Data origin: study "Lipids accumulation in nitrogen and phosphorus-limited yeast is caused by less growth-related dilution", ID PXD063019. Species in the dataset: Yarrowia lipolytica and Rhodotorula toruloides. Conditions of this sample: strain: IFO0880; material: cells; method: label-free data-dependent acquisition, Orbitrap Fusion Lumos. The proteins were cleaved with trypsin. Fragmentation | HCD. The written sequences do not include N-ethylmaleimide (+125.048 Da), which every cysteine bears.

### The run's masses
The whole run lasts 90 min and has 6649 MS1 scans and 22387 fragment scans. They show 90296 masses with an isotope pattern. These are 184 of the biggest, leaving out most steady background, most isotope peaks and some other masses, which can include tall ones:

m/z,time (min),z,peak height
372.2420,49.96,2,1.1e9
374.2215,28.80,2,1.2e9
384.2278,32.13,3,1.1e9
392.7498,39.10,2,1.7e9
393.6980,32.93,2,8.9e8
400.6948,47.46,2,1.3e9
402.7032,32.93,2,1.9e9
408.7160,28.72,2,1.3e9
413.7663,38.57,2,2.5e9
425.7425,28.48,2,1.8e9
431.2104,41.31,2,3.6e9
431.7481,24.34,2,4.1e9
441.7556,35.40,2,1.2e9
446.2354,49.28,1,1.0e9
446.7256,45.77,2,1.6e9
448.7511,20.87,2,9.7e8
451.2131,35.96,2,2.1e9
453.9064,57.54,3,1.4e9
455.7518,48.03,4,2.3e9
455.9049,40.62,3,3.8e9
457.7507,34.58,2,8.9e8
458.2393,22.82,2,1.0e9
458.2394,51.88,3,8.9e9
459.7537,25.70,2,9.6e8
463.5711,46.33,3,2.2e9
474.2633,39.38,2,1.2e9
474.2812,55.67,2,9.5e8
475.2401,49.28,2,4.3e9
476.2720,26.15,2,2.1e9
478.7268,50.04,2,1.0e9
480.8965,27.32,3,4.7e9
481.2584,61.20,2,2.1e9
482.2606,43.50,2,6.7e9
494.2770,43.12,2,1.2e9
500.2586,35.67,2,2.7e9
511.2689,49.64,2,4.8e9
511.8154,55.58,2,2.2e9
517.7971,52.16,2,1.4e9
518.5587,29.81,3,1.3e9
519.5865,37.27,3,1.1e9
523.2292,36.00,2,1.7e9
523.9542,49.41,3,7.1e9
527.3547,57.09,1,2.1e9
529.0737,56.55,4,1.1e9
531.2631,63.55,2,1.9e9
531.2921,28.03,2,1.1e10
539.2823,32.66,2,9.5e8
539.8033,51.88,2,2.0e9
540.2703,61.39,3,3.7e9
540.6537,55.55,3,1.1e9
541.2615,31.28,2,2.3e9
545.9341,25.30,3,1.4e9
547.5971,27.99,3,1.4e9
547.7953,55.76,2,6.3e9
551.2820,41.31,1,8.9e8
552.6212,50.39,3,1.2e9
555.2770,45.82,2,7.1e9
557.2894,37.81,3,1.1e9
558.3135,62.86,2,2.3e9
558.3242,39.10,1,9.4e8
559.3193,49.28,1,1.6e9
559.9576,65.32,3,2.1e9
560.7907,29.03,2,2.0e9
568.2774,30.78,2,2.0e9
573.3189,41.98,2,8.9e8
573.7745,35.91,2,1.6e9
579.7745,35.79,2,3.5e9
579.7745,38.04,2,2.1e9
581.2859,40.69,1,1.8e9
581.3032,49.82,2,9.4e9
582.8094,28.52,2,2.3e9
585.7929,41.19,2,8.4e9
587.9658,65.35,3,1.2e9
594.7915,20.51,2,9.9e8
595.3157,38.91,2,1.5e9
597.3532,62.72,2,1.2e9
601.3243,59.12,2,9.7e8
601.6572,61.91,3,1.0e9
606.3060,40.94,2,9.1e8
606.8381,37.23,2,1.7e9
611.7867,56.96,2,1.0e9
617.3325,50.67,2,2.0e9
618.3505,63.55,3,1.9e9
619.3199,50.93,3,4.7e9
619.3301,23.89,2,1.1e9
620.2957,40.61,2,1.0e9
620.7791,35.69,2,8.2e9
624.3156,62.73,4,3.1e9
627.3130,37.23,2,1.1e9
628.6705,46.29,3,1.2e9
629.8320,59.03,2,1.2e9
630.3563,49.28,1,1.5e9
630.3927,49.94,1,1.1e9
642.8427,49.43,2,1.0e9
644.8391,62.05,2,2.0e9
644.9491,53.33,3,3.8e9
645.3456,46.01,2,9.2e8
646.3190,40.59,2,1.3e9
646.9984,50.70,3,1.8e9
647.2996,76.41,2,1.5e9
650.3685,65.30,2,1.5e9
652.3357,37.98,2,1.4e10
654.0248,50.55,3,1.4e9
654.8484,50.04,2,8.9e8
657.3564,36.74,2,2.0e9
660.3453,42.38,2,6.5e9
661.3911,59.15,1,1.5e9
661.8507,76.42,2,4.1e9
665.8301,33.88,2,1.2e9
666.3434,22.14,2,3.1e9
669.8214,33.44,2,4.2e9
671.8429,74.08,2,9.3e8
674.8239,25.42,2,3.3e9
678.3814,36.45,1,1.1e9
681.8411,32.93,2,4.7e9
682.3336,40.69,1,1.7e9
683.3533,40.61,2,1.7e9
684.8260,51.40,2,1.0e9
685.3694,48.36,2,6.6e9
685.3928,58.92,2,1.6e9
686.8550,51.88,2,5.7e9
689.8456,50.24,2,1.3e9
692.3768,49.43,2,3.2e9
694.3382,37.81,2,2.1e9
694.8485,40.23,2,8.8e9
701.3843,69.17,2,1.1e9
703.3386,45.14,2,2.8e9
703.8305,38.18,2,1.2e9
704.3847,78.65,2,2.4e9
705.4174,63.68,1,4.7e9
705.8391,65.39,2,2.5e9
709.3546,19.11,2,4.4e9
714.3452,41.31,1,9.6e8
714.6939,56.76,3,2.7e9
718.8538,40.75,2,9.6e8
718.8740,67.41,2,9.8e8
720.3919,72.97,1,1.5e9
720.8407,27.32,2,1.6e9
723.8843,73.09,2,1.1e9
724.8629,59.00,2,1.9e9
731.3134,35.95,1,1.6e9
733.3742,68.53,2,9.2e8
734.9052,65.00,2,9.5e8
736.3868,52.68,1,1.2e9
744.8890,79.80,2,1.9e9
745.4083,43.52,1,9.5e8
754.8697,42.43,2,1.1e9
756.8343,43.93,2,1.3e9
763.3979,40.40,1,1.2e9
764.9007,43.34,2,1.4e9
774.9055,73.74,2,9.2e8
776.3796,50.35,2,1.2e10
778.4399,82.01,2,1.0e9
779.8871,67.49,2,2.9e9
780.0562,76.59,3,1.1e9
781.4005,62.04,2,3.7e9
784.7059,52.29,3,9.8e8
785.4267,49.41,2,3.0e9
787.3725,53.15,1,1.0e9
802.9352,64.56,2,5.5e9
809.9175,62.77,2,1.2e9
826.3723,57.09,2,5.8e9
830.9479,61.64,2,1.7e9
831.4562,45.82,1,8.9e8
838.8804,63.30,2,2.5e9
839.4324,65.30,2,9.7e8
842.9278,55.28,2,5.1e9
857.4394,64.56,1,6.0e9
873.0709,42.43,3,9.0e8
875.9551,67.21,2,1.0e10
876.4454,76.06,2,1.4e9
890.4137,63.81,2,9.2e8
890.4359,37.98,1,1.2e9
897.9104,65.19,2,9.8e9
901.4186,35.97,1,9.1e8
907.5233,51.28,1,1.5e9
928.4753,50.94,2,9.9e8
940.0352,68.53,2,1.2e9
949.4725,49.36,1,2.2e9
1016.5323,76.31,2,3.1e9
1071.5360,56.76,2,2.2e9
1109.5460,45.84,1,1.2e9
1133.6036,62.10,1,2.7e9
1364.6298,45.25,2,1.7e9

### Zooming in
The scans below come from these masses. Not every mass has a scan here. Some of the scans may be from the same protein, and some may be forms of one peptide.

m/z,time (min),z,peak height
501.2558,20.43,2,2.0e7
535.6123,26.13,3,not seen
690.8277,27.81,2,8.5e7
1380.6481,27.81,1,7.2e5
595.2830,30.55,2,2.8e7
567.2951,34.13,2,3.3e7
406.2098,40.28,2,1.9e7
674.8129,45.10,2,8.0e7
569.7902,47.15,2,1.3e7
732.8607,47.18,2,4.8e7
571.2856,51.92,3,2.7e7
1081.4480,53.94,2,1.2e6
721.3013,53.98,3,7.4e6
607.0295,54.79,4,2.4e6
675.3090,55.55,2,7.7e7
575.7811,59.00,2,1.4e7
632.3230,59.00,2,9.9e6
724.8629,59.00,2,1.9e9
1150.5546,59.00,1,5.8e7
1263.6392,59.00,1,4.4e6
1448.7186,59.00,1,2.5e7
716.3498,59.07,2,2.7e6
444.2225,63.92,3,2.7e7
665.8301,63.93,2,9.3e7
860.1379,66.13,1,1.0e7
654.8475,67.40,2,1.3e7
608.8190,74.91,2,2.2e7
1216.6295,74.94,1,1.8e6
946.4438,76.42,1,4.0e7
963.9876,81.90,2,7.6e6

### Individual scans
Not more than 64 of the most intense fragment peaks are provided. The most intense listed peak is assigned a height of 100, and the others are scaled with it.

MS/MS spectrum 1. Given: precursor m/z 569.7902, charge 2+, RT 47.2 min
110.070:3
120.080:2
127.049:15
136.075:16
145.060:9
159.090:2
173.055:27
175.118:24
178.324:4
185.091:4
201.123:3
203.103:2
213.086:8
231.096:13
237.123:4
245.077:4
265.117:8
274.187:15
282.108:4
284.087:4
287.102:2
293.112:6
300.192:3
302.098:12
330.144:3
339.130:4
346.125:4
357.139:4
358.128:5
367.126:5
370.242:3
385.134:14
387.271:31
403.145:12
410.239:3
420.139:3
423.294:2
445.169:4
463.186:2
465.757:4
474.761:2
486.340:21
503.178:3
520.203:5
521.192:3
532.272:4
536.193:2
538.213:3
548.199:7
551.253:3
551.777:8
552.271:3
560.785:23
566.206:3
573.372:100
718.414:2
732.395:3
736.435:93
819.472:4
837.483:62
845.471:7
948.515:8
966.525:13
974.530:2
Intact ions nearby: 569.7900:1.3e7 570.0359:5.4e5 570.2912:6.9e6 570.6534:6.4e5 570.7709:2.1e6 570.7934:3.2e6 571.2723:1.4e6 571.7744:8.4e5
Peak identities: 175.118 is y1; 274.187 is y2; 387.271 is y3; 486.340 is y4; 573.372 is y5; 736.435 is y6; 837.483 is y7; 966.525 is y8; 173.055 is b2; 302.098 is b3; 403.145 is b4; 566.206 is b5; 370.242 is y3-NH3; 819.472 is y7-H2O; 410.239 is y7-H2O 2+; 948.515 is y8-H2O; 474.761 is y8-H2O 2+; 532.272 is y9-H2O 2+; 284.087 is b3-H2O; 385.134 is b4-H2O; 548.199 is b5-H2O; 145.060 is a2; 538.213 is a5; 560.785 is p-H2O 2+; 203.103 is internal-ET-CO; 213.086 is internal-ET-H2O; 231.096 is internal-ET; 237.123 is internal-TY-CO; 245.077 is internal-DE; 265.117 is internal-TY; 300.192 is internal-SVL; 346.125 is internal-DET; 136.075 is Y immonium
Candidates:
* GDETYSVLVR 99%
Source protein: Amidohydrolase 3 domain-containing protein (AAT19DRAFT_15068, A0A2T0A9L7)

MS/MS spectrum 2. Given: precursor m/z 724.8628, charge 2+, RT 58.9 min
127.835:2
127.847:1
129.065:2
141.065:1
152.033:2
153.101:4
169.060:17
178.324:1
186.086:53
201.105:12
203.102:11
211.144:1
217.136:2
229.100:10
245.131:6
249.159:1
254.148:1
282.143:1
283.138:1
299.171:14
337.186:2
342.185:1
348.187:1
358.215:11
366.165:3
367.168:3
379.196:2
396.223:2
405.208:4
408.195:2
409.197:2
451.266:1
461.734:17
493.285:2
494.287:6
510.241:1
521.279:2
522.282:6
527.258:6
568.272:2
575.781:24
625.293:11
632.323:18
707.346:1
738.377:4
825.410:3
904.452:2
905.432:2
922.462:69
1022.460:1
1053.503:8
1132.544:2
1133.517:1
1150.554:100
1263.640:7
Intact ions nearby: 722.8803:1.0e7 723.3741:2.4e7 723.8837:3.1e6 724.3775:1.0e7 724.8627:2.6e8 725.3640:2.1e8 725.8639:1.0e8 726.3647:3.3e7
Peak identities: 348.187 is y3; 405.208 is y4; 568.272 is y5; 625.293 is y6; 738.377 is y7; 825.410 is y8; 922.462 is y9; 461.734 is y9 2+; 1053.503 is y10; 1150.554 is y11; 575.781 is y11 2+; 1263.640 is y12; 632.323 is y12 2+; 186.086 is b2; 299.171 is b3; 396.223 is b4; 904.452 is y9-H2O; 905.432 is y9-NH3; 1132.544 is y11-H2O; 1133.517 is y11-NH3; 169.060 is b2-NH3; 282.143 is b3-NH3; 379.196 is b4-NH3; 510.241 is b5-NH3; 201.105 is internal-PM-CO; 211.144 is internal-LP; 229.100 is internal-PM; 342.185 is internal-LPM
Candidates:
* GQLPMPSIGYGSNK 99%
Source protein: 60S ribosomal protein L32 (FGENESH: predicted gene_2.701, A0A061BI04)

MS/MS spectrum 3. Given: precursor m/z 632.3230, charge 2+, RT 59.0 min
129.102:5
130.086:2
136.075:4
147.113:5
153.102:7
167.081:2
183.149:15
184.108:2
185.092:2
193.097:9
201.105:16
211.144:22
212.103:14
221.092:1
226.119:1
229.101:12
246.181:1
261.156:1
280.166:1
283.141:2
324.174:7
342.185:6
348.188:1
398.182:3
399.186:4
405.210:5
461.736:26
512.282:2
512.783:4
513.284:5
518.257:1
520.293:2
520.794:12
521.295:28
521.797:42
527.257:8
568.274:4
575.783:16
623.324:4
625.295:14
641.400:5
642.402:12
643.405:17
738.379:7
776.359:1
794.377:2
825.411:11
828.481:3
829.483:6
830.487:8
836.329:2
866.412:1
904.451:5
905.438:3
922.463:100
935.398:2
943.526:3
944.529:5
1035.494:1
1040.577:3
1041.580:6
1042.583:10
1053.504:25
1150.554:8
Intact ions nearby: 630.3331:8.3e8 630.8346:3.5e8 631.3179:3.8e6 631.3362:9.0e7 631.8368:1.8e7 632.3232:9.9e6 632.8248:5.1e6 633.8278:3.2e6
Against scan 2, this peptide measures about 185.08 Da lighter. The two peak together, so the shorter may have broken off the longer in the ion source. The peaks in common include scan 2's y6, y7, y8, y9, y9 2+, y10, y11 and y11 2+. Shifted by that mass: scan 2's b4 to 211.144 (b2 here).
Peak identities: 147.113 is y1; 261.156 is y2; 348.188 is y3; 405.210 is y4; 568.274 is y5; 625.295 is y6; 738.379 is y7; 825.411 is y8; 922.463 is y9; 461.736 is y9 2+; 1053.504 is y10; 527.257 is y10 2+; 1150.554 is y11; 575.783 is y11 2+; 211.144 is b2; 342.185 is b3; 129.102 is y1-H2O; 130.086 is y1-NH3; 904.451 is y9-H2O; 905.438 is y9-NH3; 1035.494 is y10-H2O; 324.174 is b3-H2O; 183.149 is a2; 623.324 is p-H2O 2+; 167.081 is internal-PS-H2O; 185.092 is internal-PS; 193.097 is internal-GY-CO; 201.105 is internal-PM-CO; 221.092 is internal-GY; 229.101 is internal-PM; 136.075 is Y immonium
Candidates:
* LPMPSIGYGSNK 99%
Source protein: 60S ribosomal protein L32 (FGENESH: predicted gene_2.701, A0A061BI04)

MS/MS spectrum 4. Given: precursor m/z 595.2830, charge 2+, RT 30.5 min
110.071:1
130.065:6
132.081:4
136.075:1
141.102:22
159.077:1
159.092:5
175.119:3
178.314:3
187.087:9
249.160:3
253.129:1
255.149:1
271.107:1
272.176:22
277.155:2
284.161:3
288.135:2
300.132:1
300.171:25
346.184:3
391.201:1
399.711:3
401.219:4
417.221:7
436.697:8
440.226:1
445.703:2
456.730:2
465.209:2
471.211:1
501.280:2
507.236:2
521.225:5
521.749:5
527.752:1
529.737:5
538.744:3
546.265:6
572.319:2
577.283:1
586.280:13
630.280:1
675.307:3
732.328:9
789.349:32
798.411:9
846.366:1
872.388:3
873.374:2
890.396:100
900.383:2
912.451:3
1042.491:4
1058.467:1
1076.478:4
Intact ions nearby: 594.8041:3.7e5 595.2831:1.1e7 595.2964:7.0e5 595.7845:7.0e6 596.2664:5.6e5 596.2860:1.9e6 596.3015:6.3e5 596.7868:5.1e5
Peak identities: 175.119 is y1; 346.184 is y3; 417.221 is y4; 546.265 is y5; 675.307 is y6; 732.328 is y7; 789.349 is y8; 890.396 is y9; 445.703 is y9 2+; 1076.478 is y10; 538.744 is y10 2+; 300.171 is b2; 401.219 is b3; 872.388 is y9-H2O; 873.374 is y9-NH3; 436.697 is y9-H2O 2+; 1058.467 is y10-H2O; 529.737 is y10-H2O 2+; 440.226 is b4-H2O; 272.176 is a2; 586.280 is p-H2O 2+; 159.077 is internal-TG; 288.135 is internal-WT; 159.092 is W immonium
Candidates:
* LWTGGEEAGNR 99%
Source protein: Acyltransferase ChoActase/COT/CPT (FGENESH: predicted gene_10.16, A0A0K3CK59)

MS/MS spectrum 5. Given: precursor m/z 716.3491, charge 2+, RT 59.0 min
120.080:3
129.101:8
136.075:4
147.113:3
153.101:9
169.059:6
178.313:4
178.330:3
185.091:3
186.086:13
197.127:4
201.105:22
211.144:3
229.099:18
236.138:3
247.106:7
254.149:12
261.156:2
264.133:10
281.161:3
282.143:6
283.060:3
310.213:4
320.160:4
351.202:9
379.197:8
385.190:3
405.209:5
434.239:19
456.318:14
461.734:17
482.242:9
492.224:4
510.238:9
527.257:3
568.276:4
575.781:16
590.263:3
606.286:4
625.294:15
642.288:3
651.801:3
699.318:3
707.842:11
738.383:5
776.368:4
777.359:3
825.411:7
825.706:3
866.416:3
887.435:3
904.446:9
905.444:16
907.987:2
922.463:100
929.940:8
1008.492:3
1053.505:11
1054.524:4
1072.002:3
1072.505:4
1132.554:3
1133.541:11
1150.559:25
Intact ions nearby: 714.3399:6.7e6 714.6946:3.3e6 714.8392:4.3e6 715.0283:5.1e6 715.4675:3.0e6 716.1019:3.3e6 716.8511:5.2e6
Against scan 2, the neutral mass is about 17.03 Da lighter. Shared peaks include that scan's y6, y7, y8, y9, y9 2+, y10, y11 and y11 2+. Shifted by that mass: that scan's b2 to 169.059, b3 to 282.143, b4 to 379.197.
Peak identities: 147.113 is y1; 261.156 is y2; 405.209 is y4; 568.276 is y5; 625.294 is y6; 738.383 is y7; 825.411 is y8; 922.463 is y9; 461.734 is y9 2+; 1053.505 is y10; 527.257 is y10 2+; 1150.559 is y11; 575.781 is y11 2+; 169.059 is b2; 282.143 is b3; 379.197 is b4; 510.238 is b5; 129.101 is y1-H2O; 904.446 is y9-H2O; 905.444 is y9-NH3; 1132.554 is y11-H2O; 1133.541 is y11-NH3; 264.133 is b3-H2O; 492.224 is b5-H2O; 590.263 is b6-NH3; 254.149 is a3; 351.202 is a4; 482.242 is a5; 707.842 is p-NH3 2+; 185.091 is internal-PS; 201.105 is internal-PM-CO; 211.144 is internal-LP; 229.099 is internal-PM; 136.075 is Y immonium
Candidates:
* GQ(-17.03)LPMPSIGYGSNK 55%
Source protein: 60S ribosomal protein L32 (FGENESH: predicted gene_2.701, A0A061BI04), if the peptide is right

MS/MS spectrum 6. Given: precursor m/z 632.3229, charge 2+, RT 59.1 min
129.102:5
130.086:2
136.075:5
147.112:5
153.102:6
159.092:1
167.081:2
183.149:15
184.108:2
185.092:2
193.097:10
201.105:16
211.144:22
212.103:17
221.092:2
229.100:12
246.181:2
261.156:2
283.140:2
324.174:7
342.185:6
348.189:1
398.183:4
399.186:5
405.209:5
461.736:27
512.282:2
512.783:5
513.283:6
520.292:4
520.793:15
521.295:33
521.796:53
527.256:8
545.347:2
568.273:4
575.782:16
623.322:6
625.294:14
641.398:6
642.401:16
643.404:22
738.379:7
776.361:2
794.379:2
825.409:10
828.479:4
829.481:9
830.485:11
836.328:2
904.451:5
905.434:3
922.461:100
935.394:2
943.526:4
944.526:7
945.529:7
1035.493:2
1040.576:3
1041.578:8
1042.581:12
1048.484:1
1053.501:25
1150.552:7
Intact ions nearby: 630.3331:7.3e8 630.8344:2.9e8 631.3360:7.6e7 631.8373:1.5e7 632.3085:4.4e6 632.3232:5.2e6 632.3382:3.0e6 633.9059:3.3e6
The same precursor as scan 3 and at about the same time. The peaks in common include scan 3's y7, y8, y9, y9 2+, y10, y10 2+, y11 and y11 2+.
Peak identities: 147.112 is y1; 261.156 is y2; 348.189 is y3; 405.209 is y4; 568.273 is y5; 625.294 is y6; 738.379 is y7; 825.409 is y8; 922.461 is y9; 461.736 is y9 2+; 1053.501 is y10; 527.256 is y10 2+; 1150.552 is y11; 575.782 is y11 2+; 211.144 is b2; 342.185 is b3; 129.102 is y1-H2O; 130.086 is y1-NH3; 904.451 is y9-H2O; 905.434 is y9-NH3; 1035.493 is y10-H2O; 324.174 is b3-H2O; 183.149 is a2; 623.322 is p-H2O 2+; 167.081 is internal-PS-H2O; 185.092 is internal-PS; 193.097 is internal-GY-CO; 201.105 is internal-PM-CO; 221.092 is internal-GY; 229.100 is internal-PM; 136.075 is Y immonium
Candidates:
* LPMPSIGYGSNK 99%
Source protein: 60S ribosomal protein L32 (FGENESH: predicted gene_2.701, A0A061BI04)

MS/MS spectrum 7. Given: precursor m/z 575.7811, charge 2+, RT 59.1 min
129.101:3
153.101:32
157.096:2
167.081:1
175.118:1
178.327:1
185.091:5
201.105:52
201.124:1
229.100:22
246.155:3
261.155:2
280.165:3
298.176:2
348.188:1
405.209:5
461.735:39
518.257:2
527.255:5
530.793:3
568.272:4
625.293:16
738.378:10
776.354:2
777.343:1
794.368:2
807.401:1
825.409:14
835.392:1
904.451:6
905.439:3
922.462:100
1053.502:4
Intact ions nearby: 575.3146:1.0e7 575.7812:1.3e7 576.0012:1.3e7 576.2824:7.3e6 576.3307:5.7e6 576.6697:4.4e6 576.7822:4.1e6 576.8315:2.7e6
Relative to scan 6, this peptide measures about 113.08 Da lighter. The two peak together, so the shorter may have broken off the longer in the ion source. Shared peaks include scan 6's y5, y6, y7, y8, y9, y9 2+, y10 and y10 2+. Moved by the same mass: that scan's b3 to 229.100 (b2 here).
Peak identities: 261.155 is y2; 348.188 is y3; 405.209 is y4; 568.272 is y5; 625.293 is y6; 738.378 is y7; 825.409 is y8; 922.462 is y9; 461.735 is y9 2+; 1053.502 is y10; 527.255 is y10 2+; 229.100 is b2; 129.101 is y1-H2O; 807.401 is y8-H2O; 904.451 is y9-H2O; 905.439 is y9-NH3; 201.105 is a2; 157.096 is internal-PS-CO; 167.081 is internal-PS-H2O; 185.091 is internal-PS; 201.124 is internal-SI; 280.165 is internal-PSI-H2O; 298.176 is internal-PSI; 518.257 is internal-PSIGY
Candidates:
* PMPSIGYGSNK 99%
Source protein: 60S ribosomal protein L32 (FGENESH: predicted gene_2.701, A0A061BI04)

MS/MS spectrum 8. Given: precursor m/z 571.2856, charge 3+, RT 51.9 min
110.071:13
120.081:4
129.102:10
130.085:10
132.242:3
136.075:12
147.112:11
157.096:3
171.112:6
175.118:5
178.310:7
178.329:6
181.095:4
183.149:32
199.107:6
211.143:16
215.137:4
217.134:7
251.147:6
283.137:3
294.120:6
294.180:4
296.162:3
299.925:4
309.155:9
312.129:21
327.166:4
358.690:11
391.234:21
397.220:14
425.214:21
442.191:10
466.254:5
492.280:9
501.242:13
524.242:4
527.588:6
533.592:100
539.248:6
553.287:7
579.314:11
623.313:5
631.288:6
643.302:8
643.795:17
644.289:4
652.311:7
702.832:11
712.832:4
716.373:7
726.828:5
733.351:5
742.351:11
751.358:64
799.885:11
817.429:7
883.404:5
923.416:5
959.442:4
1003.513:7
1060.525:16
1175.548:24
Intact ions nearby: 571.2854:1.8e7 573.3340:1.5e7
Peak identities: 147.112 is y1; 294.180 is y2; 391.234 is y3; 492.280 is y4; 579.314 is y5; 716.373 is y6; 358.690 is y6 2+; 817.429 is y7; 1003.513 is y8; 1060.525 is y9; 1175.548 is y10; 652.311 is y11 2+; 702.832 is y12 2+; 751.358 is y13 2+; 501.242 is y13 3+; 799.885 is y14 2+; 533.592 is y14 3+; 211.143 is b2; 129.102 is y1-H2O; 130.085 is y1-NH3; 643.302 is y11-H2O 2+; 643.795 is y11-NH3 2+; 742.351 is y13-H2O 2+; 183.149 is a2; 171.112 is internal-PT-CO; 199.107 is internal-PT; 296.162 is internal-PPT; 309.155 is internal-PTQ-H2O; 327.166 is internal-PTQ; 442.191 is internal-PTQN(+0.98); 539.248 is internal-PPTQN(+0.98); 110.071 is H immonium; 120.081 is F immonium
Candidates:
* LPPTQN(+0.98)GWTHSTPFK 99%
Source protein: Phenazine biosynthesis PhzC/PhzF family protein (FGENESH: predicted gene_5.157, A0A0K3CHR1)

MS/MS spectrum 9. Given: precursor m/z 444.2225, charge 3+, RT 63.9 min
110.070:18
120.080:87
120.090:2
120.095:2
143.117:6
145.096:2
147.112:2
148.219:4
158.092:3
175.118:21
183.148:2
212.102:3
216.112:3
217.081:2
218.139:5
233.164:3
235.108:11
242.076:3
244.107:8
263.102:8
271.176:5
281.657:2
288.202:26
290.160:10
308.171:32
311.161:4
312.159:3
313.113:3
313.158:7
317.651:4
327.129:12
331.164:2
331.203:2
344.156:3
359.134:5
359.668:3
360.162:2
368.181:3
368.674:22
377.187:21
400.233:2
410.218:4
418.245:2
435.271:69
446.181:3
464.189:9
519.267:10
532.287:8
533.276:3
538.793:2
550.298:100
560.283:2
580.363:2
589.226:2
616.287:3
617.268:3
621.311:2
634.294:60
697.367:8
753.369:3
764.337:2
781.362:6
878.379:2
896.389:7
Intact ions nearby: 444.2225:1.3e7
Peak identities: 175.118 is y1; 288.202 is y2; 435.271 is y3; 218.139 is y3 2+; 550.298 is y4; 697.367 is y5; 308.171 is b3; 519.267 is b5; 634.294 is b6; 317.651 is b6 2+; 781.362 is b7; 896.389 is b8; 158.092 is y1-NH3; 271.176 is y2-NH3; 418.245 is y3-NH3; 532.287 is y4-H2O; 533.276 is y4-NH3; 290.160 is b3-H2O; 616.287 is b6-H2O; 617.268 is b6-NH3; 764.337 is b7-NH3; 878.379 is b8-H2O; 143.117 is a2; 753.369 is a7; 212.102 is internal-PN; 235.108 is internal-DF-CO; 263.102 is internal-DF; 327.129 is internal-PND; 464.189 is internal-HPND; 589.226 is internal-PNDFD; 110.070 is H immonium; 120.080 is F immonium
Candidates:
* GLHPNDFDFLR 99%
Source protein: AGC/Akt protein kinase (FGENESH: predicted gene_6.376, A0A0K3CF61)

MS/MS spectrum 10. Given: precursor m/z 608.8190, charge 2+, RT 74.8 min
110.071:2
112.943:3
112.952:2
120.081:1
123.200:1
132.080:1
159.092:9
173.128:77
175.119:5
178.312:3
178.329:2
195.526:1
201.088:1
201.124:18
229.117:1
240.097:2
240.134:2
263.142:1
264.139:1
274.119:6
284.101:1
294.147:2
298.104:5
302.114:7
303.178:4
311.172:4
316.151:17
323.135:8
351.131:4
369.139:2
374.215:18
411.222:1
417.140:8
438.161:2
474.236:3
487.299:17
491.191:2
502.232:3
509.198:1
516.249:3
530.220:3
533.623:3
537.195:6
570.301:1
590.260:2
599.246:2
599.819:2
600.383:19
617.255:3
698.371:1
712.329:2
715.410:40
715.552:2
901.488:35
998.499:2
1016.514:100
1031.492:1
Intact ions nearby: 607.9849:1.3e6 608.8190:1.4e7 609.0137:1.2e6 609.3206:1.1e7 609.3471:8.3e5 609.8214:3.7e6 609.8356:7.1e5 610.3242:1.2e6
Peak identities: 175.119 is y1; 303.178 is y2; 374.215 is y3; 487.299 is y4; 600.383 is y5; 715.410 is y6; 901.488 is y7; 1016.514 is y8; 201.124 is b2; 316.151 is b3; 502.232 is b4; 617.255 is b5; 998.499 is y8-H2O; 599.246 is b5-H2O; 712.329 is b6-H2O; 173.128 is a2; 474.236 is a4; 599.819 is p-H2O 2+; 229.117 is internal-ID; 274.119 is internal-DW-CO; 302.114 is internal-DW; 417.140 is internal-DWD; 159.092 is W immonium
Candidates:
* SIDWDLLAQR 99%
Source protein: AGC/Akt protein kinase (FGENESH: predicted gene_6.376, A0A0K3CF61)

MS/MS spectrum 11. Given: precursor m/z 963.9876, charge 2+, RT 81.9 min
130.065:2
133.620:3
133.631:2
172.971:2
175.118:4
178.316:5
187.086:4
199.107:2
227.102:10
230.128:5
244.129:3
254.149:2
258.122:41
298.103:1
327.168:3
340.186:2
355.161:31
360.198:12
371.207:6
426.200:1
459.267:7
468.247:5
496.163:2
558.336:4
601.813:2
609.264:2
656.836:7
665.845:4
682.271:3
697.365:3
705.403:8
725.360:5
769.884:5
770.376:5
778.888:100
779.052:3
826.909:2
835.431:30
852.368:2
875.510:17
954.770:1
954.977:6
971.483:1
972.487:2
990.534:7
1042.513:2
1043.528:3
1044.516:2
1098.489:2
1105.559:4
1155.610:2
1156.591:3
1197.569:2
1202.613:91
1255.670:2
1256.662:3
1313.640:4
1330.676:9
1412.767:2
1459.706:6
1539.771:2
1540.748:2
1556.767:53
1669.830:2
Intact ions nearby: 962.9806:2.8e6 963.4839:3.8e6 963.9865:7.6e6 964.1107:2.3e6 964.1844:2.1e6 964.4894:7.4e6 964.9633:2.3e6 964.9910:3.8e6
Peak identities: 175.118 is y1; 360.198 is y3; 459.267 is y4; 558.336 is y5; 705.403 is y6; 875.510 is y8; 990.534 is y9; 1105.559 is y10; 1202.613 is y11; 601.813 is y11 2+; 1330.676 is y12; 665.845 is y12 2+; 1459.706 is y13; 1556.767 is y14; 778.888 is y14 2+; 835.431 is y15 2+; 258.122 is b2; 371.207 is b3; 725.360 is b6; 1313.640 is y12-NH3; 656.836 is y12-H2O 2+; 769.884 is y14-H2O 2+; 770.376 is y14-NH3 2+; 826.909 is y15-NH3 2+; 230.128 is a2; 697.365 is a6; 954.977 is p-H2O 2+; 199.107 is internal-PE-CO; 227.102 is internal-PE; 340.186 is internal-LPE; 355.161 is internal-PEQ; 468.247 is internal-LPEQ; 682.271 is internal-PEQPDD
Candidates:
* AWLPEQPDDGLFVVGQR 99%
Source protein: Amidohydrolase 3 domain-containing protein (AAT19DRAFT_15068, A0A2T0A9L7)

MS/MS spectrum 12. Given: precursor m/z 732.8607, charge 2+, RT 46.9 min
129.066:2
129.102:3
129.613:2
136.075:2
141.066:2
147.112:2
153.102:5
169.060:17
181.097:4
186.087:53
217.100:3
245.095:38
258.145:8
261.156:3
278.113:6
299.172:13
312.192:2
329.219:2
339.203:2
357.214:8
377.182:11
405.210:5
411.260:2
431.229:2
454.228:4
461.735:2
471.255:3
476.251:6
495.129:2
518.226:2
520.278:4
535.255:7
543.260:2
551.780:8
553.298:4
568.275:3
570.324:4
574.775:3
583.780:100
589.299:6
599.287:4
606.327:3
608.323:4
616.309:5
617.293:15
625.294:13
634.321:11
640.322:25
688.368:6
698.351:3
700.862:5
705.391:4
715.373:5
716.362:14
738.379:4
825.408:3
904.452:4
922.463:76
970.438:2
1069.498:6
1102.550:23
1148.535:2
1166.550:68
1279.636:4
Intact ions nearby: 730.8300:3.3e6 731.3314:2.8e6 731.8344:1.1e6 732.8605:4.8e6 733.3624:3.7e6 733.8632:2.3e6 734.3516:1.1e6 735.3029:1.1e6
Compared with scan 2, this peptide measures about 16.00 Da heavier. The peaks in common include scan 2's b3, y4, y5, y6, y7, y8, y9 and y9 2+. Shifted by that mass, divided by the ion's charge: scan 2's y10 to 1069.498, y11 to 1166.550, y11 2+ to 583.780, y12 to 1279.636.
Peak identities: 147.112 is y1; 261.156 is y2; 405.210 is y4; 568.275 is y5; 625.294 is y6; 738.379 is y7; 825.408 is y8; 922.463 is y9; 461.735 is y9 2+; 1069.498 is y10; 535.255 is y10 2+; 1166.550 is y11; 583.780 is y11 2+; 1279.636 is y12; 186.087 is b2; 299.172 is b3; 543.260 is b5; 129.102 is y1-H2O; 904.452 is y9-H2O; 1102.550 is y11-CH4SO; 1148.535 is y11-H2O; 551.780 is y11-CH4SO 2+; 574.775 is y11-H2O 2+; 169.060 is b2-NH3; 700.862 is p-CH4SO 2+; 217.100 is internal-PM(+15.99)-CO; 245.095 is internal-PM(+15.99); 258.145 is internal-SIG; 278.113 is internal-GYG; 339.203 is internal-QLP; 599.287 is internal-PM(+15.99)PSIG; 136.075 is Y immonium
Candidates:
* GQLPM(+15.99)PSIGYGSNK 99%
Source protein: 60S ribosomal protein L32 (FGENESH: predicted gene_2.701, A0A061BI04)

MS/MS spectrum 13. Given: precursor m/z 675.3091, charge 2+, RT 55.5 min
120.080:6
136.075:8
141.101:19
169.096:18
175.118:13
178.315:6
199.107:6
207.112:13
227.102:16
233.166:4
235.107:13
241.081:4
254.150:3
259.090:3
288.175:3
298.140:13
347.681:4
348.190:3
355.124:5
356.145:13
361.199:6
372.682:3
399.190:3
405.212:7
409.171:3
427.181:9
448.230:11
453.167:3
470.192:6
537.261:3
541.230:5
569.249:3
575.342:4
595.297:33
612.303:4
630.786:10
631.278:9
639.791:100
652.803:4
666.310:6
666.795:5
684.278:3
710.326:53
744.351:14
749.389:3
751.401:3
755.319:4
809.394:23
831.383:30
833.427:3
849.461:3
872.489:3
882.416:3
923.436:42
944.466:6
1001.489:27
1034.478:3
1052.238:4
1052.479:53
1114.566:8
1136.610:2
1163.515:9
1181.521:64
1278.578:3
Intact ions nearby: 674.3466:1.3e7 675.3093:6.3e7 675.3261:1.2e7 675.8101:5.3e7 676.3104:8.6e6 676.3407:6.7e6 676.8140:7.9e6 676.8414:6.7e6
Peak identities: 175.118 is y1; 361.199 is y2; 448.230 is y3; 595.297 is y4; 710.326 is y5; 809.394 is y6; 923.436 is y7; 1052.479 is y8; 1181.521 is y9; 1278.578 is y10; 639.791 is y10 2+; 169.096 is b2; 298.140 is b3; 427.181 is b4; 541.230 is b5; 755.319 is b7; 1034.478 is y8-H2O; 1163.515 is y9-H2O; 630.786 is y10-H2O 2+; 631.278 is y10-NH3 2+; 409.171 is b4-H2O; 141.101 is a2; 399.190 is a4; 666.310 is p-H2O 2+; 666.795 is p-NH3 2+; 199.107 is internal-PE-CO; 207.112 is internal-FS-CO; 227.102 is internal-PE; 235.107 is internal-FS; 356.145 is internal-PEE; 470.192 is internal-PEEN; 120.080 is F immonium
Candidates:
* APEENVDFSWR 99%
Source protein: Acyltransferase ChoActase/COT/CPT (FGENESH: predicted gene_10.16, A0A0K3CK59)

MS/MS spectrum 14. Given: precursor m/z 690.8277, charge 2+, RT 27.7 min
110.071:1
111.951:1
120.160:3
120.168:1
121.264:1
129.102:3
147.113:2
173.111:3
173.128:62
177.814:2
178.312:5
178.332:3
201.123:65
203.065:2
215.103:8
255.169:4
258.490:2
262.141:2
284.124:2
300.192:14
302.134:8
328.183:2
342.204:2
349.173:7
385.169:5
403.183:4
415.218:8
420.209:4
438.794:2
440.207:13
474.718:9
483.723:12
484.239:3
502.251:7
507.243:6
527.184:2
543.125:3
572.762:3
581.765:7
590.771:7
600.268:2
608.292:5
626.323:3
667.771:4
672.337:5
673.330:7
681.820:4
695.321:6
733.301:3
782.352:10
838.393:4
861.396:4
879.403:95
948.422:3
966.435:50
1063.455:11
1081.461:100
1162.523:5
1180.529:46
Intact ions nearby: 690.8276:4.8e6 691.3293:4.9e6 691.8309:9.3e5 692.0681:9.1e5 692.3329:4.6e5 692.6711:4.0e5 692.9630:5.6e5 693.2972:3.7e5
Peak identities: 147.113 is y1; 262.141 is y2; 349.173 is y3; 420.209 is y4; 507.243 is y5; 608.292 is y6; 695.321 is y7; 782.352 is y8; 879.403 is y9; 440.207 is y9 2+; 966.435 is y10; 483.723 is y10 2+; 1081.461 is y11; 1180.529 is y12; 590.771 is y12 2+; 201.123 is b2; 300.192 is b3; 415.218 is b4; 502.251 is b5; 129.102 is y1-H2O; 403.183 is y4-NH3; 861.396 is y9-H2O; 948.422 is y10-H2O; 474.718 is y10-H2O 2+; 1063.455 is y11-H2O; 1162.523 is y12-H2O; 581.765 is y12-H2O 2+; 484.239 is b5-H2O; 173.128 is a2; 681.820 is p-H2O 2+; 203.065 is internal-DS; 215.103 is internal-VD; 284.124 is internal-VDS-H2O; 302.134 is internal-VDS
Candidates:
* SLVDSPSSTSASDK 99%
Source protein: Acyltransferase ChoActase/COT/CPT (FGENESH: predicted gene_10.16, A0A0K3CK59)

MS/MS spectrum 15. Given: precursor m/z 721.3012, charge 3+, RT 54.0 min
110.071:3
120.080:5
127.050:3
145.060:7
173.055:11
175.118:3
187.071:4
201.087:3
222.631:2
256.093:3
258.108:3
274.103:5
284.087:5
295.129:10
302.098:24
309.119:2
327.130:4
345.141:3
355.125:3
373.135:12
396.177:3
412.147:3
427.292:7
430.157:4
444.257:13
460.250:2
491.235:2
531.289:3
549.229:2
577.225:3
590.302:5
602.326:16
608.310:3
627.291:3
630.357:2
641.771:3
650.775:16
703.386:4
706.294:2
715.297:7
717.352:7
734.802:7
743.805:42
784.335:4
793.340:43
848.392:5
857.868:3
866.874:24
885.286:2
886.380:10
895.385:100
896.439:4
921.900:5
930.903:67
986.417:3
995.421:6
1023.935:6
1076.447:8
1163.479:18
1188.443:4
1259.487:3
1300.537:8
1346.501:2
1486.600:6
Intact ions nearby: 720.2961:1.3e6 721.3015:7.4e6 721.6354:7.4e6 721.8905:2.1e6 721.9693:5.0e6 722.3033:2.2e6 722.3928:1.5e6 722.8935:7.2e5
Peak identities: 175.118 is y1; 444.257 is y4; 222.631 is y4 2+; 602.326 is y6; 717.352 is y7; 848.392 is y8; 1076.447 is y9; 1163.479 is y10; 1300.537 is y11; 650.775 is y11 2+; 715.297 is y12 2+; 1486.600 is y13; 743.805 is y13 2+; 793.340 is y14 2+; 866.874 is y15 2+; 895.385 is y16 2+; 930.903 is y17 2+; 995.421 is y18 2+; 1023.935 is y19 2+; 173.055 is b2; 302.098 is b3; 373.135 is b4; 430.157 is b5; 577.225 is b6; 641.771 is y11-H2O 2+; 706.294 is y12-H2O 2+; 734.802 is y13-H2O 2+; 784.335 is y14-H2O 2+; 857.868 is y15-H2O 2+; 886.380 is y16-H2O 2+; 921.900 is y17-H2O 2+; 986.417 is y18-H2O 2+; 284.087 is b3-H2O; 355.125 is b4-H2O; 412.147 is b5-H2O; 145.060 is a2; 274.103 is a3; 345.141 is a4; 549.229 is a6; 187.071 is internal-GE; 201.087 is internal-EA; 258.108 is internal-GEA; 110.071 is H immonium; 120.080 is F immonium
Candidates:
* N(+0.98)GEAGFVGEHSCMDGTPTAR 99%
Source protein: Acyltransferase ChoActase/COT/CPT (FGENESH: predicted gene_10.16, A0A0K3CK59)

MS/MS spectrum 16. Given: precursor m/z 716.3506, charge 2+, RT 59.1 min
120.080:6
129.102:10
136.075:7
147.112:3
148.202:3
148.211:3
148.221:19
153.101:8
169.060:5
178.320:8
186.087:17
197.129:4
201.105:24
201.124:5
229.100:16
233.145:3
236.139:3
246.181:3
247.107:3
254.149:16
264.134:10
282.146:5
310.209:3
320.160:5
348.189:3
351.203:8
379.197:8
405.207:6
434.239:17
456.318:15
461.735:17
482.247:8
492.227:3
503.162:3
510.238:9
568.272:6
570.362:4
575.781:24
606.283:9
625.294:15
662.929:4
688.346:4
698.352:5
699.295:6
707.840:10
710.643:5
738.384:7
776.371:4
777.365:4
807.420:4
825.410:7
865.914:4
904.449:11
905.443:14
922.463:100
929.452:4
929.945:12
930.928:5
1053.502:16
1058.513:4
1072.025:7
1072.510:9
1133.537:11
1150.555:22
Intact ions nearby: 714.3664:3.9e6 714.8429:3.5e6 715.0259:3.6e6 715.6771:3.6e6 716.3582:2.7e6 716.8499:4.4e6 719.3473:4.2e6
Relative to scan 2, the neutral mass is about 17.02 Da lighter. Recurring here: that scan's y6, y7, y8, y9, y9 2+, y10, y11 and y11 2+. Shifted by that mass: scan 2's b2 to 169.060, b3 to 282.146, b4 to 379.197.
Peak identities: 147.112 is y1; 348.189 is y3; 405.207 is y4; 568.272 is y5; 625.294 is y6; 738.384 is y7; 825.410 is y8; 922.463 is y9; 461.735 is y9 2+; 1053.502 is y10; 1150.555 is y11; 575.781 is y11 2+; 169.060 is b2; 282.146 is b3; 379.197 is b4; 510.238 is b5; 129.102 is y1-H2O; 904.449 is y9-H2O; 905.443 is y9-NH3; 1133.537 is y11-NH3; 264.134 is b3-H2O; 492.227 is b5-H2O; 254.149 is a3; 351.203 is a4; 482.247 is a5; 707.840 is p-NH3 2+; 201.105 is internal-PM-CO; 201.124 is internal-SI; 229.100 is internal-PM; 136.075 is Y immonium
Candidates:
* GQ(-17.03)LPMPSIGYGSNK 50%
Source protein: 60S ribosomal protein L32 (FGENESH: predicted gene_2.701, A0A061BI04), if the peptide is right

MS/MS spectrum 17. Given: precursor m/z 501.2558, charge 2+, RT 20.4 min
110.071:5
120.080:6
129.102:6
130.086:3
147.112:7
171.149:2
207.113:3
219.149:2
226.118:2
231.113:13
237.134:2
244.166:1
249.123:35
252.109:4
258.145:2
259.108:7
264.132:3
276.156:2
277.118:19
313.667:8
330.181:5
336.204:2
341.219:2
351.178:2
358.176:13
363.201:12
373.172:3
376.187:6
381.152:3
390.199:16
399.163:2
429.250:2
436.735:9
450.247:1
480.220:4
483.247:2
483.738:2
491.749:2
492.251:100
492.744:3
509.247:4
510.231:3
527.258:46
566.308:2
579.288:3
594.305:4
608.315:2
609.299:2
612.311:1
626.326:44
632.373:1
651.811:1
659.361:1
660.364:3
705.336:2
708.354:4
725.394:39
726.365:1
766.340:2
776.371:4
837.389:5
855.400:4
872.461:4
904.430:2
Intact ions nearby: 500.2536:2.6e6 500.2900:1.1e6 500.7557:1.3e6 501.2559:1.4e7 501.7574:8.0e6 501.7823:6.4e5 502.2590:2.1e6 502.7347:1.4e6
Peak identities: 147.112 is y1; 276.156 is y2; 390.199 is y3; 527.258 is y4; 264.132 is y4 2+; 626.326 is y5; 313.667 is y5 2+; 725.394 is y6; 363.201 is y6 2+; 872.461 is y7; 436.735 is y7 2+; 277.118 is b2; 376.187 is b3; 612.311 is b5; 855.400 is b7; 129.102 is y1-H2O; 130.086 is y1-NH3; 258.145 is y2-H2O; 373.172 is y3-NH3; 509.247 is y4-H2O; 510.231 is y4-NH3; 608.315 is y5-H2O; 609.299 is y5-NH3; 259.108 is b2-H2O; 358.176 is b3-H2O; 594.305 is b5-H2O; 837.389 is b7-H2O; 249.123 is a2; 492.251 is p-H2O 2+; 492.744 is p-NH3 2+; 237.134 is internal-VH; 252.109 is internal-HN; 336.204 is internal-VVH; 351.178 is internal-VHN; 381.152 is internal-HNE; 450.247 is internal-VVHN; 480.220 is internal-VHNE; 110.071 is H immonium; 120.080 is F immonium
Candidates:
* EFVVHNEK 99%
Source protein: 60S ribosomal protein L32 (FGENESH: predicted gene_2.701, A0A061BI04)

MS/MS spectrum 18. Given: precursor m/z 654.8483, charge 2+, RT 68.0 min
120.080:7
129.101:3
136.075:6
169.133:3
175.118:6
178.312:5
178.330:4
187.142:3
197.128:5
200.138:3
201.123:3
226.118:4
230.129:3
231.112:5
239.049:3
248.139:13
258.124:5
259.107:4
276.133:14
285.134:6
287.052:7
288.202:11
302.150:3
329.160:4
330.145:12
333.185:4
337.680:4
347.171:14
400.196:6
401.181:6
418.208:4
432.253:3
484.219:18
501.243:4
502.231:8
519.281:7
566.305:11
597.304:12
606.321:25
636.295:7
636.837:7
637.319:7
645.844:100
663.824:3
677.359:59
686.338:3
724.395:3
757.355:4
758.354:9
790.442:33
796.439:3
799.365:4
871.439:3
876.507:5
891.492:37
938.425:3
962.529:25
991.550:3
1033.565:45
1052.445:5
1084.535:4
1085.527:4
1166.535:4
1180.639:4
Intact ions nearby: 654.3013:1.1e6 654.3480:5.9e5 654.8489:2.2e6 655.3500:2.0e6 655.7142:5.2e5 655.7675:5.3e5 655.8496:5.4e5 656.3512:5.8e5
Peak identities: 175.118 is y1; 333.185 is y3; 432.253 is y4; 519.281 is y5; 606.321 is y6; 677.359 is y7; 790.442 is y8; 891.492 is y9; 962.529 is y10; 1033.565 is y11; 1180.639 is y12; 276.133 is b2; 347.171 is b3; 418.208 is b4; 258.124 is b2-H2O; 259.107 is b2-NH3; 329.160 is b3-H2O; 330.145 is b3-NH3; 400.196 is b4-H2O; 401.181 is b4-NH3; 501.243 is b5-H2O; 502.231 is b5-NH3; 686.338 is b7-NH3; 248.139 is a2; 645.844 is p-H2O 2+; 120.080 is F immonium
Candidates:
* QFAATIASSVSAR 99%
Source protein: 60S ribosomal protein L32 (FGENESH: predicted gene_2.701, A0A061BI04)

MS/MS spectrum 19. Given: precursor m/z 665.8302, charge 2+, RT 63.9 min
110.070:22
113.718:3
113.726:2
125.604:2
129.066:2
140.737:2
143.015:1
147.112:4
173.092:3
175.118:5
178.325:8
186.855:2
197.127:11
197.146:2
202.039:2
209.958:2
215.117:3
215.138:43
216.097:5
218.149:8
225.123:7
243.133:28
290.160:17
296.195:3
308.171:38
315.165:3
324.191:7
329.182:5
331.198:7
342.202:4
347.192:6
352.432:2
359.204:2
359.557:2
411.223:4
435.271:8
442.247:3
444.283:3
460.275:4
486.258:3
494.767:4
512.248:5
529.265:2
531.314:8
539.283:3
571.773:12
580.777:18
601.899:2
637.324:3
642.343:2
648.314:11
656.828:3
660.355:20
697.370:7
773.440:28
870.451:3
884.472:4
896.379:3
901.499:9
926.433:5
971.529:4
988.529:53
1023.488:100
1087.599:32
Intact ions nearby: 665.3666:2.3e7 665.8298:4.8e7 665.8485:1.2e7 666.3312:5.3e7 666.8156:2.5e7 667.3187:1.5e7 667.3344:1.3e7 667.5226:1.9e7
The same neutral mass as scan 9, at another charge and at about the same time. Recurring here: scan 9's b3, y1, y3 and y5.
Peak identities: 175.118 is y1; 435.271 is y3; 697.370 is y5; 926.433 is y7; 1023.488 is y8; 512.248 is y8 2+; 580.777 is y9 2+; 637.324 is y10 2+; 308.171 is b3; 571.773 is y9-H2O 2+; 290.160 is b3-H2O; 656.828 is p-H2O 2+; 110.070 is H immonium
Candidates:
* GLHPNDFDFLR 99%
Source protein: AGC/Akt protein kinase (FGENESH: predicted gene_6.376, A0A0K3CF61)
Likely also present: EIVSQIEALEAK, 2+, precursor 665.37. Ions: 147.112 is y1; 218.149 is y2; 243.133 is b2; 342.202 is b3; 347.192 is y3; 460.275 is y4; 531.314 is y5; 660.355 is y6; 773.440 is y7; 870.451 is b8; 901.499 is y8; 988.529 is y9; 1087.599 is y10

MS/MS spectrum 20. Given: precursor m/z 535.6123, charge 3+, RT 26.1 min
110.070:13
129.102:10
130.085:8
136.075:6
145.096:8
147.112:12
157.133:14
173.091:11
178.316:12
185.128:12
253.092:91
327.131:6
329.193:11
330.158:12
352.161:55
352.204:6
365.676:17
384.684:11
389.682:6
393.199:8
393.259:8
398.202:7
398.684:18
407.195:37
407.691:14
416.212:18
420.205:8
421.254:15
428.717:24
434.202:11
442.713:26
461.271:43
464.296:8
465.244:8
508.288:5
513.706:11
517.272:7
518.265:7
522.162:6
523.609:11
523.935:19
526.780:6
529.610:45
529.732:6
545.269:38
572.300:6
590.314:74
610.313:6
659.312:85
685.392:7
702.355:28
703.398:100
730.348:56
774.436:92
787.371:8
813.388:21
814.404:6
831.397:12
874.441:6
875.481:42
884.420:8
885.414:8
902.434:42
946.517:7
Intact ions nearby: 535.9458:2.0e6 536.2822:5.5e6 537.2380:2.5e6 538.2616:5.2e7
Peak identities: 147.112 is y1; 461.271 is y5; 590.314 is y6; 703.398 is y7; 352.204 is y7 2+; 774.436 is y8; 875.481 is y9; 946.517 is y10; 329.193 is b3; 545.269 is b5; 659.312 is b6; 330.158 is b6 2+; 730.348 is b7; 365.676 is b7 2+; 831.397 is b8; 902.434 is b9; 129.102 is y1-H2O; 130.085 is y1-NH3; 572.300 is y6-H2O; 685.392 is y7-H2O; 813.388 is b8-H2O; 407.195 is b8-H2O 2+; 407.691 is b8-NH3 2+; 884.420 is b9-H2O; 885.414 is b9-NH3; 442.713 is b9-H2O 2+; 517.272 is a5; 702.355 is a7; 874.441 is a9; 529.610 is p-H2O 3+; 145.096 is internal-AT-CO; 157.133 is internal-AL-CO; 173.091 is internal-AT; 185.128 is internal-AL
Candidates:
* RATSENATALEGGTVK 99%
Source protein: Uncharacterized protein (FGENESH: predicted gene_14.134, A0A0K3CP07)

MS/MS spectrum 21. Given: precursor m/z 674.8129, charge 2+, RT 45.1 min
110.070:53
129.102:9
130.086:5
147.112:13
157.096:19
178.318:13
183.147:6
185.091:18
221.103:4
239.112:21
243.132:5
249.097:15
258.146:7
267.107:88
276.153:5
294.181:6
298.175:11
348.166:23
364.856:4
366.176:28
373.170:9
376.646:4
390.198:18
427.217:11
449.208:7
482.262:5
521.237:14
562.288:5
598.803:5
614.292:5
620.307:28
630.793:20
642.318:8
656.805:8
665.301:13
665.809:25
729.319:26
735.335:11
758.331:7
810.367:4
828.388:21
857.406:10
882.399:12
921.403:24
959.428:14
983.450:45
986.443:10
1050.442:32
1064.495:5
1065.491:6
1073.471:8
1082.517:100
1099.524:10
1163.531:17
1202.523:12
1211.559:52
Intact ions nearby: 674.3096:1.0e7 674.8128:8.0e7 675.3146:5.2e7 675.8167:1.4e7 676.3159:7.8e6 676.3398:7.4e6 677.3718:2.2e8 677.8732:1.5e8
Peak identities: 147.112 is y1; 276.153 is y2; 390.198 is y3; 521.237 is y4; 620.307 is y5; 735.335 is y6; 882.399 is y7; 983.450 is y8; 1082.517 is y9; 1211.559 is y10; 267.107 is b2; 366.176 is b3; 614.292 is b5; 729.319 is b6; 828.388 is b7; 959.428 is b8; 1073.471 is b9; 1202.523 is b10; 129.102 is y1-H2O; 130.086 is y1-NH3; 258.146 is y2-H2O; 373.170 is y3-NH3; 1065.491 is y9-NH3; 249.097 is b2-H2O; 348.166 is b3-H2O; 239.112 is a2; 665.809 is p-H2O 2+; 110.070 is H immonium
Candidates:
* HEVTFDVMNEK 99%
Source protein: AGC/Akt protein kinase (FGENESH: predicted gene_6.376, A0A0K3CF61)

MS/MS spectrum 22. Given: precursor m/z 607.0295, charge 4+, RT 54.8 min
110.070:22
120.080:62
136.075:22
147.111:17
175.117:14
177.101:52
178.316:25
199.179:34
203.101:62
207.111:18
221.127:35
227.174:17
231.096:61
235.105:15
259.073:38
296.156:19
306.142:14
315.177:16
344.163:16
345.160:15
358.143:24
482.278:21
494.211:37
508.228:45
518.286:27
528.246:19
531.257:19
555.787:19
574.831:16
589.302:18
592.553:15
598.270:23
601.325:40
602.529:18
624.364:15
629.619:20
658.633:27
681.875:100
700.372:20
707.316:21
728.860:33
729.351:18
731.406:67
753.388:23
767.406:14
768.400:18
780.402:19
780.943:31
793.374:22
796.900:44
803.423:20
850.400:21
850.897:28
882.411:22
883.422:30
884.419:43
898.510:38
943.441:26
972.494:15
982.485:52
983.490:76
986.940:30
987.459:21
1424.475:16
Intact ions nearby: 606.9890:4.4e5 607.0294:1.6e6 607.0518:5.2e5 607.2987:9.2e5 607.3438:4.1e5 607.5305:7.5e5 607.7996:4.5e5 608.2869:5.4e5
Peak identities: 175.117 is y1; 482.278 is y4; 315.177 is y5 2+; 700.372 is y6; 972.494 is y9; 728.860 is y13 2+; 793.374 is y14 2+; 850.400 is y15 2+; 943.441 is y17 2+; 986.940 is y18 2+; 707.316 is y19 3+; 306.142 is b3; 177.101 is a2; 602.529 is p-H2O 4+; 110.070 is H immonium; 120.080 is F immonium; 850.897 is y15 2+ 13C
Candidates:
* GFTFSGENESM(+15.99)LHNSAAFGHLR 90%
Source protein: AGC/Akt protein kinase (FGENESH: predicted gene_6.376, A0A0K3CF61)

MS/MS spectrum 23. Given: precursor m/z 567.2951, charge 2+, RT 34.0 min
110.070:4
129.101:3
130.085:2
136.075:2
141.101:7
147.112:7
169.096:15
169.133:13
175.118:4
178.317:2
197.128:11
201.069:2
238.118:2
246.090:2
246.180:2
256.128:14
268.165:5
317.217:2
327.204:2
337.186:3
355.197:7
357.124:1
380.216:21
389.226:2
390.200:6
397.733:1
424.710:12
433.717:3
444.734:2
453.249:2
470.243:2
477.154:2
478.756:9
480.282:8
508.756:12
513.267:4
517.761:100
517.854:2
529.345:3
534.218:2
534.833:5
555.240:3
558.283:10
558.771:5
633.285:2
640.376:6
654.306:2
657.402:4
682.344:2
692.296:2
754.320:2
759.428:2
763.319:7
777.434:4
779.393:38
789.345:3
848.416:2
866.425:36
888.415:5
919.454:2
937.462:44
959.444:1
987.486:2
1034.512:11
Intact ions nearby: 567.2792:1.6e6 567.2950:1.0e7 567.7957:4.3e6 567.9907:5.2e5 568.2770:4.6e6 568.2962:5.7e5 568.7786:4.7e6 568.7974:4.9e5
Peak identities: 147.112 is y1; 246.180 is y2; 317.217 is y3; 480.282 is y4; 682.344 is y6; 779.393 is y7; 390.200 is y7 2+; 866.425 is y8; 433.717 is y8 2+; 937.462 is y9; 1034.512 is y10; 517.761 is y10 2+; 197.128 is b2; 268.165 is b3; 355.197 is b4; 654.306 is b7; 888.415 is b9; 987.486 is b10; 129.101 is y1-H2O; 130.085 is y1-NH3; 848.416 is y8-H2O; 424.710 is y8-H2O 2+; 919.454 is y9-H2O; 508.756 is y10-H2O 2+; 337.186 is b4-H2O; 169.133 is a2; 327.204 is a4; 558.283 is p-H2O 2+; 141.101 is internal-PA-CO; 169.096 is internal-PA; 238.118 is internal-PAS-H2O; 256.128 is internal-PAS; 534.218 is internal-PSDYA; 555.240 is internal-PASPSD; 633.285 is internal-PSDYAV; 136.075 is Y immonium
Candidates:
* VPASPSDYAVK 99%
Source protein: Acyltransferase ChoActase/COT/CPT (FGENESH: predicted gene_10.16, A0A0K3CK59)

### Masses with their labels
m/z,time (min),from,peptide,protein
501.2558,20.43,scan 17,EFVVHNEK,60S ribosomal protein L32 (A0A061BI04)
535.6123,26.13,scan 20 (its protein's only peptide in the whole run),RATSENATALEGGTVK,Uncharacterized protein (A0A0K3CP07) (rests on one peptide)
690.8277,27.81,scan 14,SLVDSPSSTSASDK,Acyltransferase ChoActase/COT/CPT (A0A0K3CK59)
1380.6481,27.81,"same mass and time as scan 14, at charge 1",SLVDSPSSTSASDK,Acyltransferase ChoActase/COT/CPT (A0A0K3CK59)
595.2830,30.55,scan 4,LWTGGEEAGNR,Acyltransferase ChoActase/COT/CPT (A0A0K3CK59)
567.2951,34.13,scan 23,VPASPSDYAVK,Acyltransferase ChoActase/COT/CPT (A0A0K3CK59)
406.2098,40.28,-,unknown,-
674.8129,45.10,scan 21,HEVTFDVMNEK,AGC/Akt protein kinase (A0A0K3CF61)
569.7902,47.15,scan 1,GDETYSVLVR,Amidohydrolase 3 domain-containing protein (A0A2T0A9L7)
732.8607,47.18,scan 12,GQLPM(+15.99)PSIGYGSNK,60S ribosomal protein L32 (A0A061BI04)
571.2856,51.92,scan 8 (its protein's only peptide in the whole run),LPPTQN(+0.98)GWTHSTPFK,Phenazine biosynthesis PhzC/PhzF family protein (A0A0K3CHR1) (rests on one peptide)
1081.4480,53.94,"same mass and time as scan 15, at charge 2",N(+0.98)GEAGFVGEHSCMDGTPTAR,Acyltransferase ChoActase/COT/CPT (A0A0K3CK59)
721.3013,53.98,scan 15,N(+0.98)GEAGFVGEHSCMDGTPTAR,Acyltransferase ChoActase/COT/CPT (A0A0K3CK59)
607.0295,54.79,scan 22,GFTFSGENESM(+15.99)LHNSAAFGHLR,AGC/Akt protein kinase (A0A0K3CF61)
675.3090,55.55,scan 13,APEENVDFSWR,Acyltransferase ChoActase/COT/CPT (A0A0K3CK59)
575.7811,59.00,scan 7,PMPSIGYGSNK,60S ribosomal protein L32 (A0A061BI04)
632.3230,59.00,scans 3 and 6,LPMPSIGYGSNK,60S ribosomal protein L32 (A0A061BI04)
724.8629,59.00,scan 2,GQLPMPSIGYGSNK,60S ribosomal protein L32 (A0A061BI04)
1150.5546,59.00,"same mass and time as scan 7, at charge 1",PMPSIGYGSNK,60S ribosomal protein L32 (A0A061BI04)
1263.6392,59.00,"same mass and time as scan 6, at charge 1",LPMPSIGYGSNK,60S ribosomal protein L32 (A0A061BI04)
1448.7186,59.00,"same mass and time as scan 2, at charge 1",GQLPMPSIGYGSNK,60S ribosomal protein L32 (A0A061BI04)
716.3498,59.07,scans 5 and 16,GQ(-17.03)LPMPSIGYGSNK (uncertain),"60S ribosomal protein L32 (A0A061BI04), if the peptide is right"
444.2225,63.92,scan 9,GLHPNDFDFLR,AGC/Akt protein kinase (A0A0K3CF61)
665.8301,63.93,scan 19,GLHPNDFDFLR,AGC/Akt protein kinase (A0A0K3CF61)
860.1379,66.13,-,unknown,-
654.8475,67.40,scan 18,QFAATIASSVSAR,60S ribosomal protein L32 (A0A061BI04)
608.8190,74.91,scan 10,SIDWDLLAQR,AGC/Akt protein kinase (A0A0K3CF61)
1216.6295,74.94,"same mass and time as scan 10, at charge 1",SIDWDLLAQR,AGC/Akt protein kinase (A0A0K3CF61)
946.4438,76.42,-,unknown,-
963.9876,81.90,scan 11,AWLPEQPDDGLFVVGQR,Amidohydrolase 3 domain-containing protein (A0A2T0A9L7)

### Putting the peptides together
- Scans 1 and 11: 2 peptides of Amidohydrolase 3 domain-containing protein (AAT19DRAFT_15068, A0A2T0A9L7). These scans cover residues 82-91 and 159-175 of its 571 residues.
- Scans 2, 3, 6, 7, 12, 17 and 18: 5 peptides of 60S ribosomal protein L32 (FGENESH: predicted gene_2.701, A0A061BI04). These scans cover residues 47-60, 72-79 and 90-102 of its 130 residues. Scans 5 and 16 may belong here too.
- Scans 4, 13, 14, 15 and 23: 5 peptides of Acyltransferase ChoActase/COT/CPT (FGENESH: predicted gene_10.16, A0A0K3CK59). These scans cover residues 235-245, 352-373, 386-405 and 536-549 of its 693 residues.
- Scans 9, 10, 19, 21 and 22: 4 peptides of AGC/Akt protein kinase (FGENESH: predicted gene_6.376, A0A0K3CF61). These scans cover residues 311-321, 388-398, 655-664 and 757-778 of its 815 residues.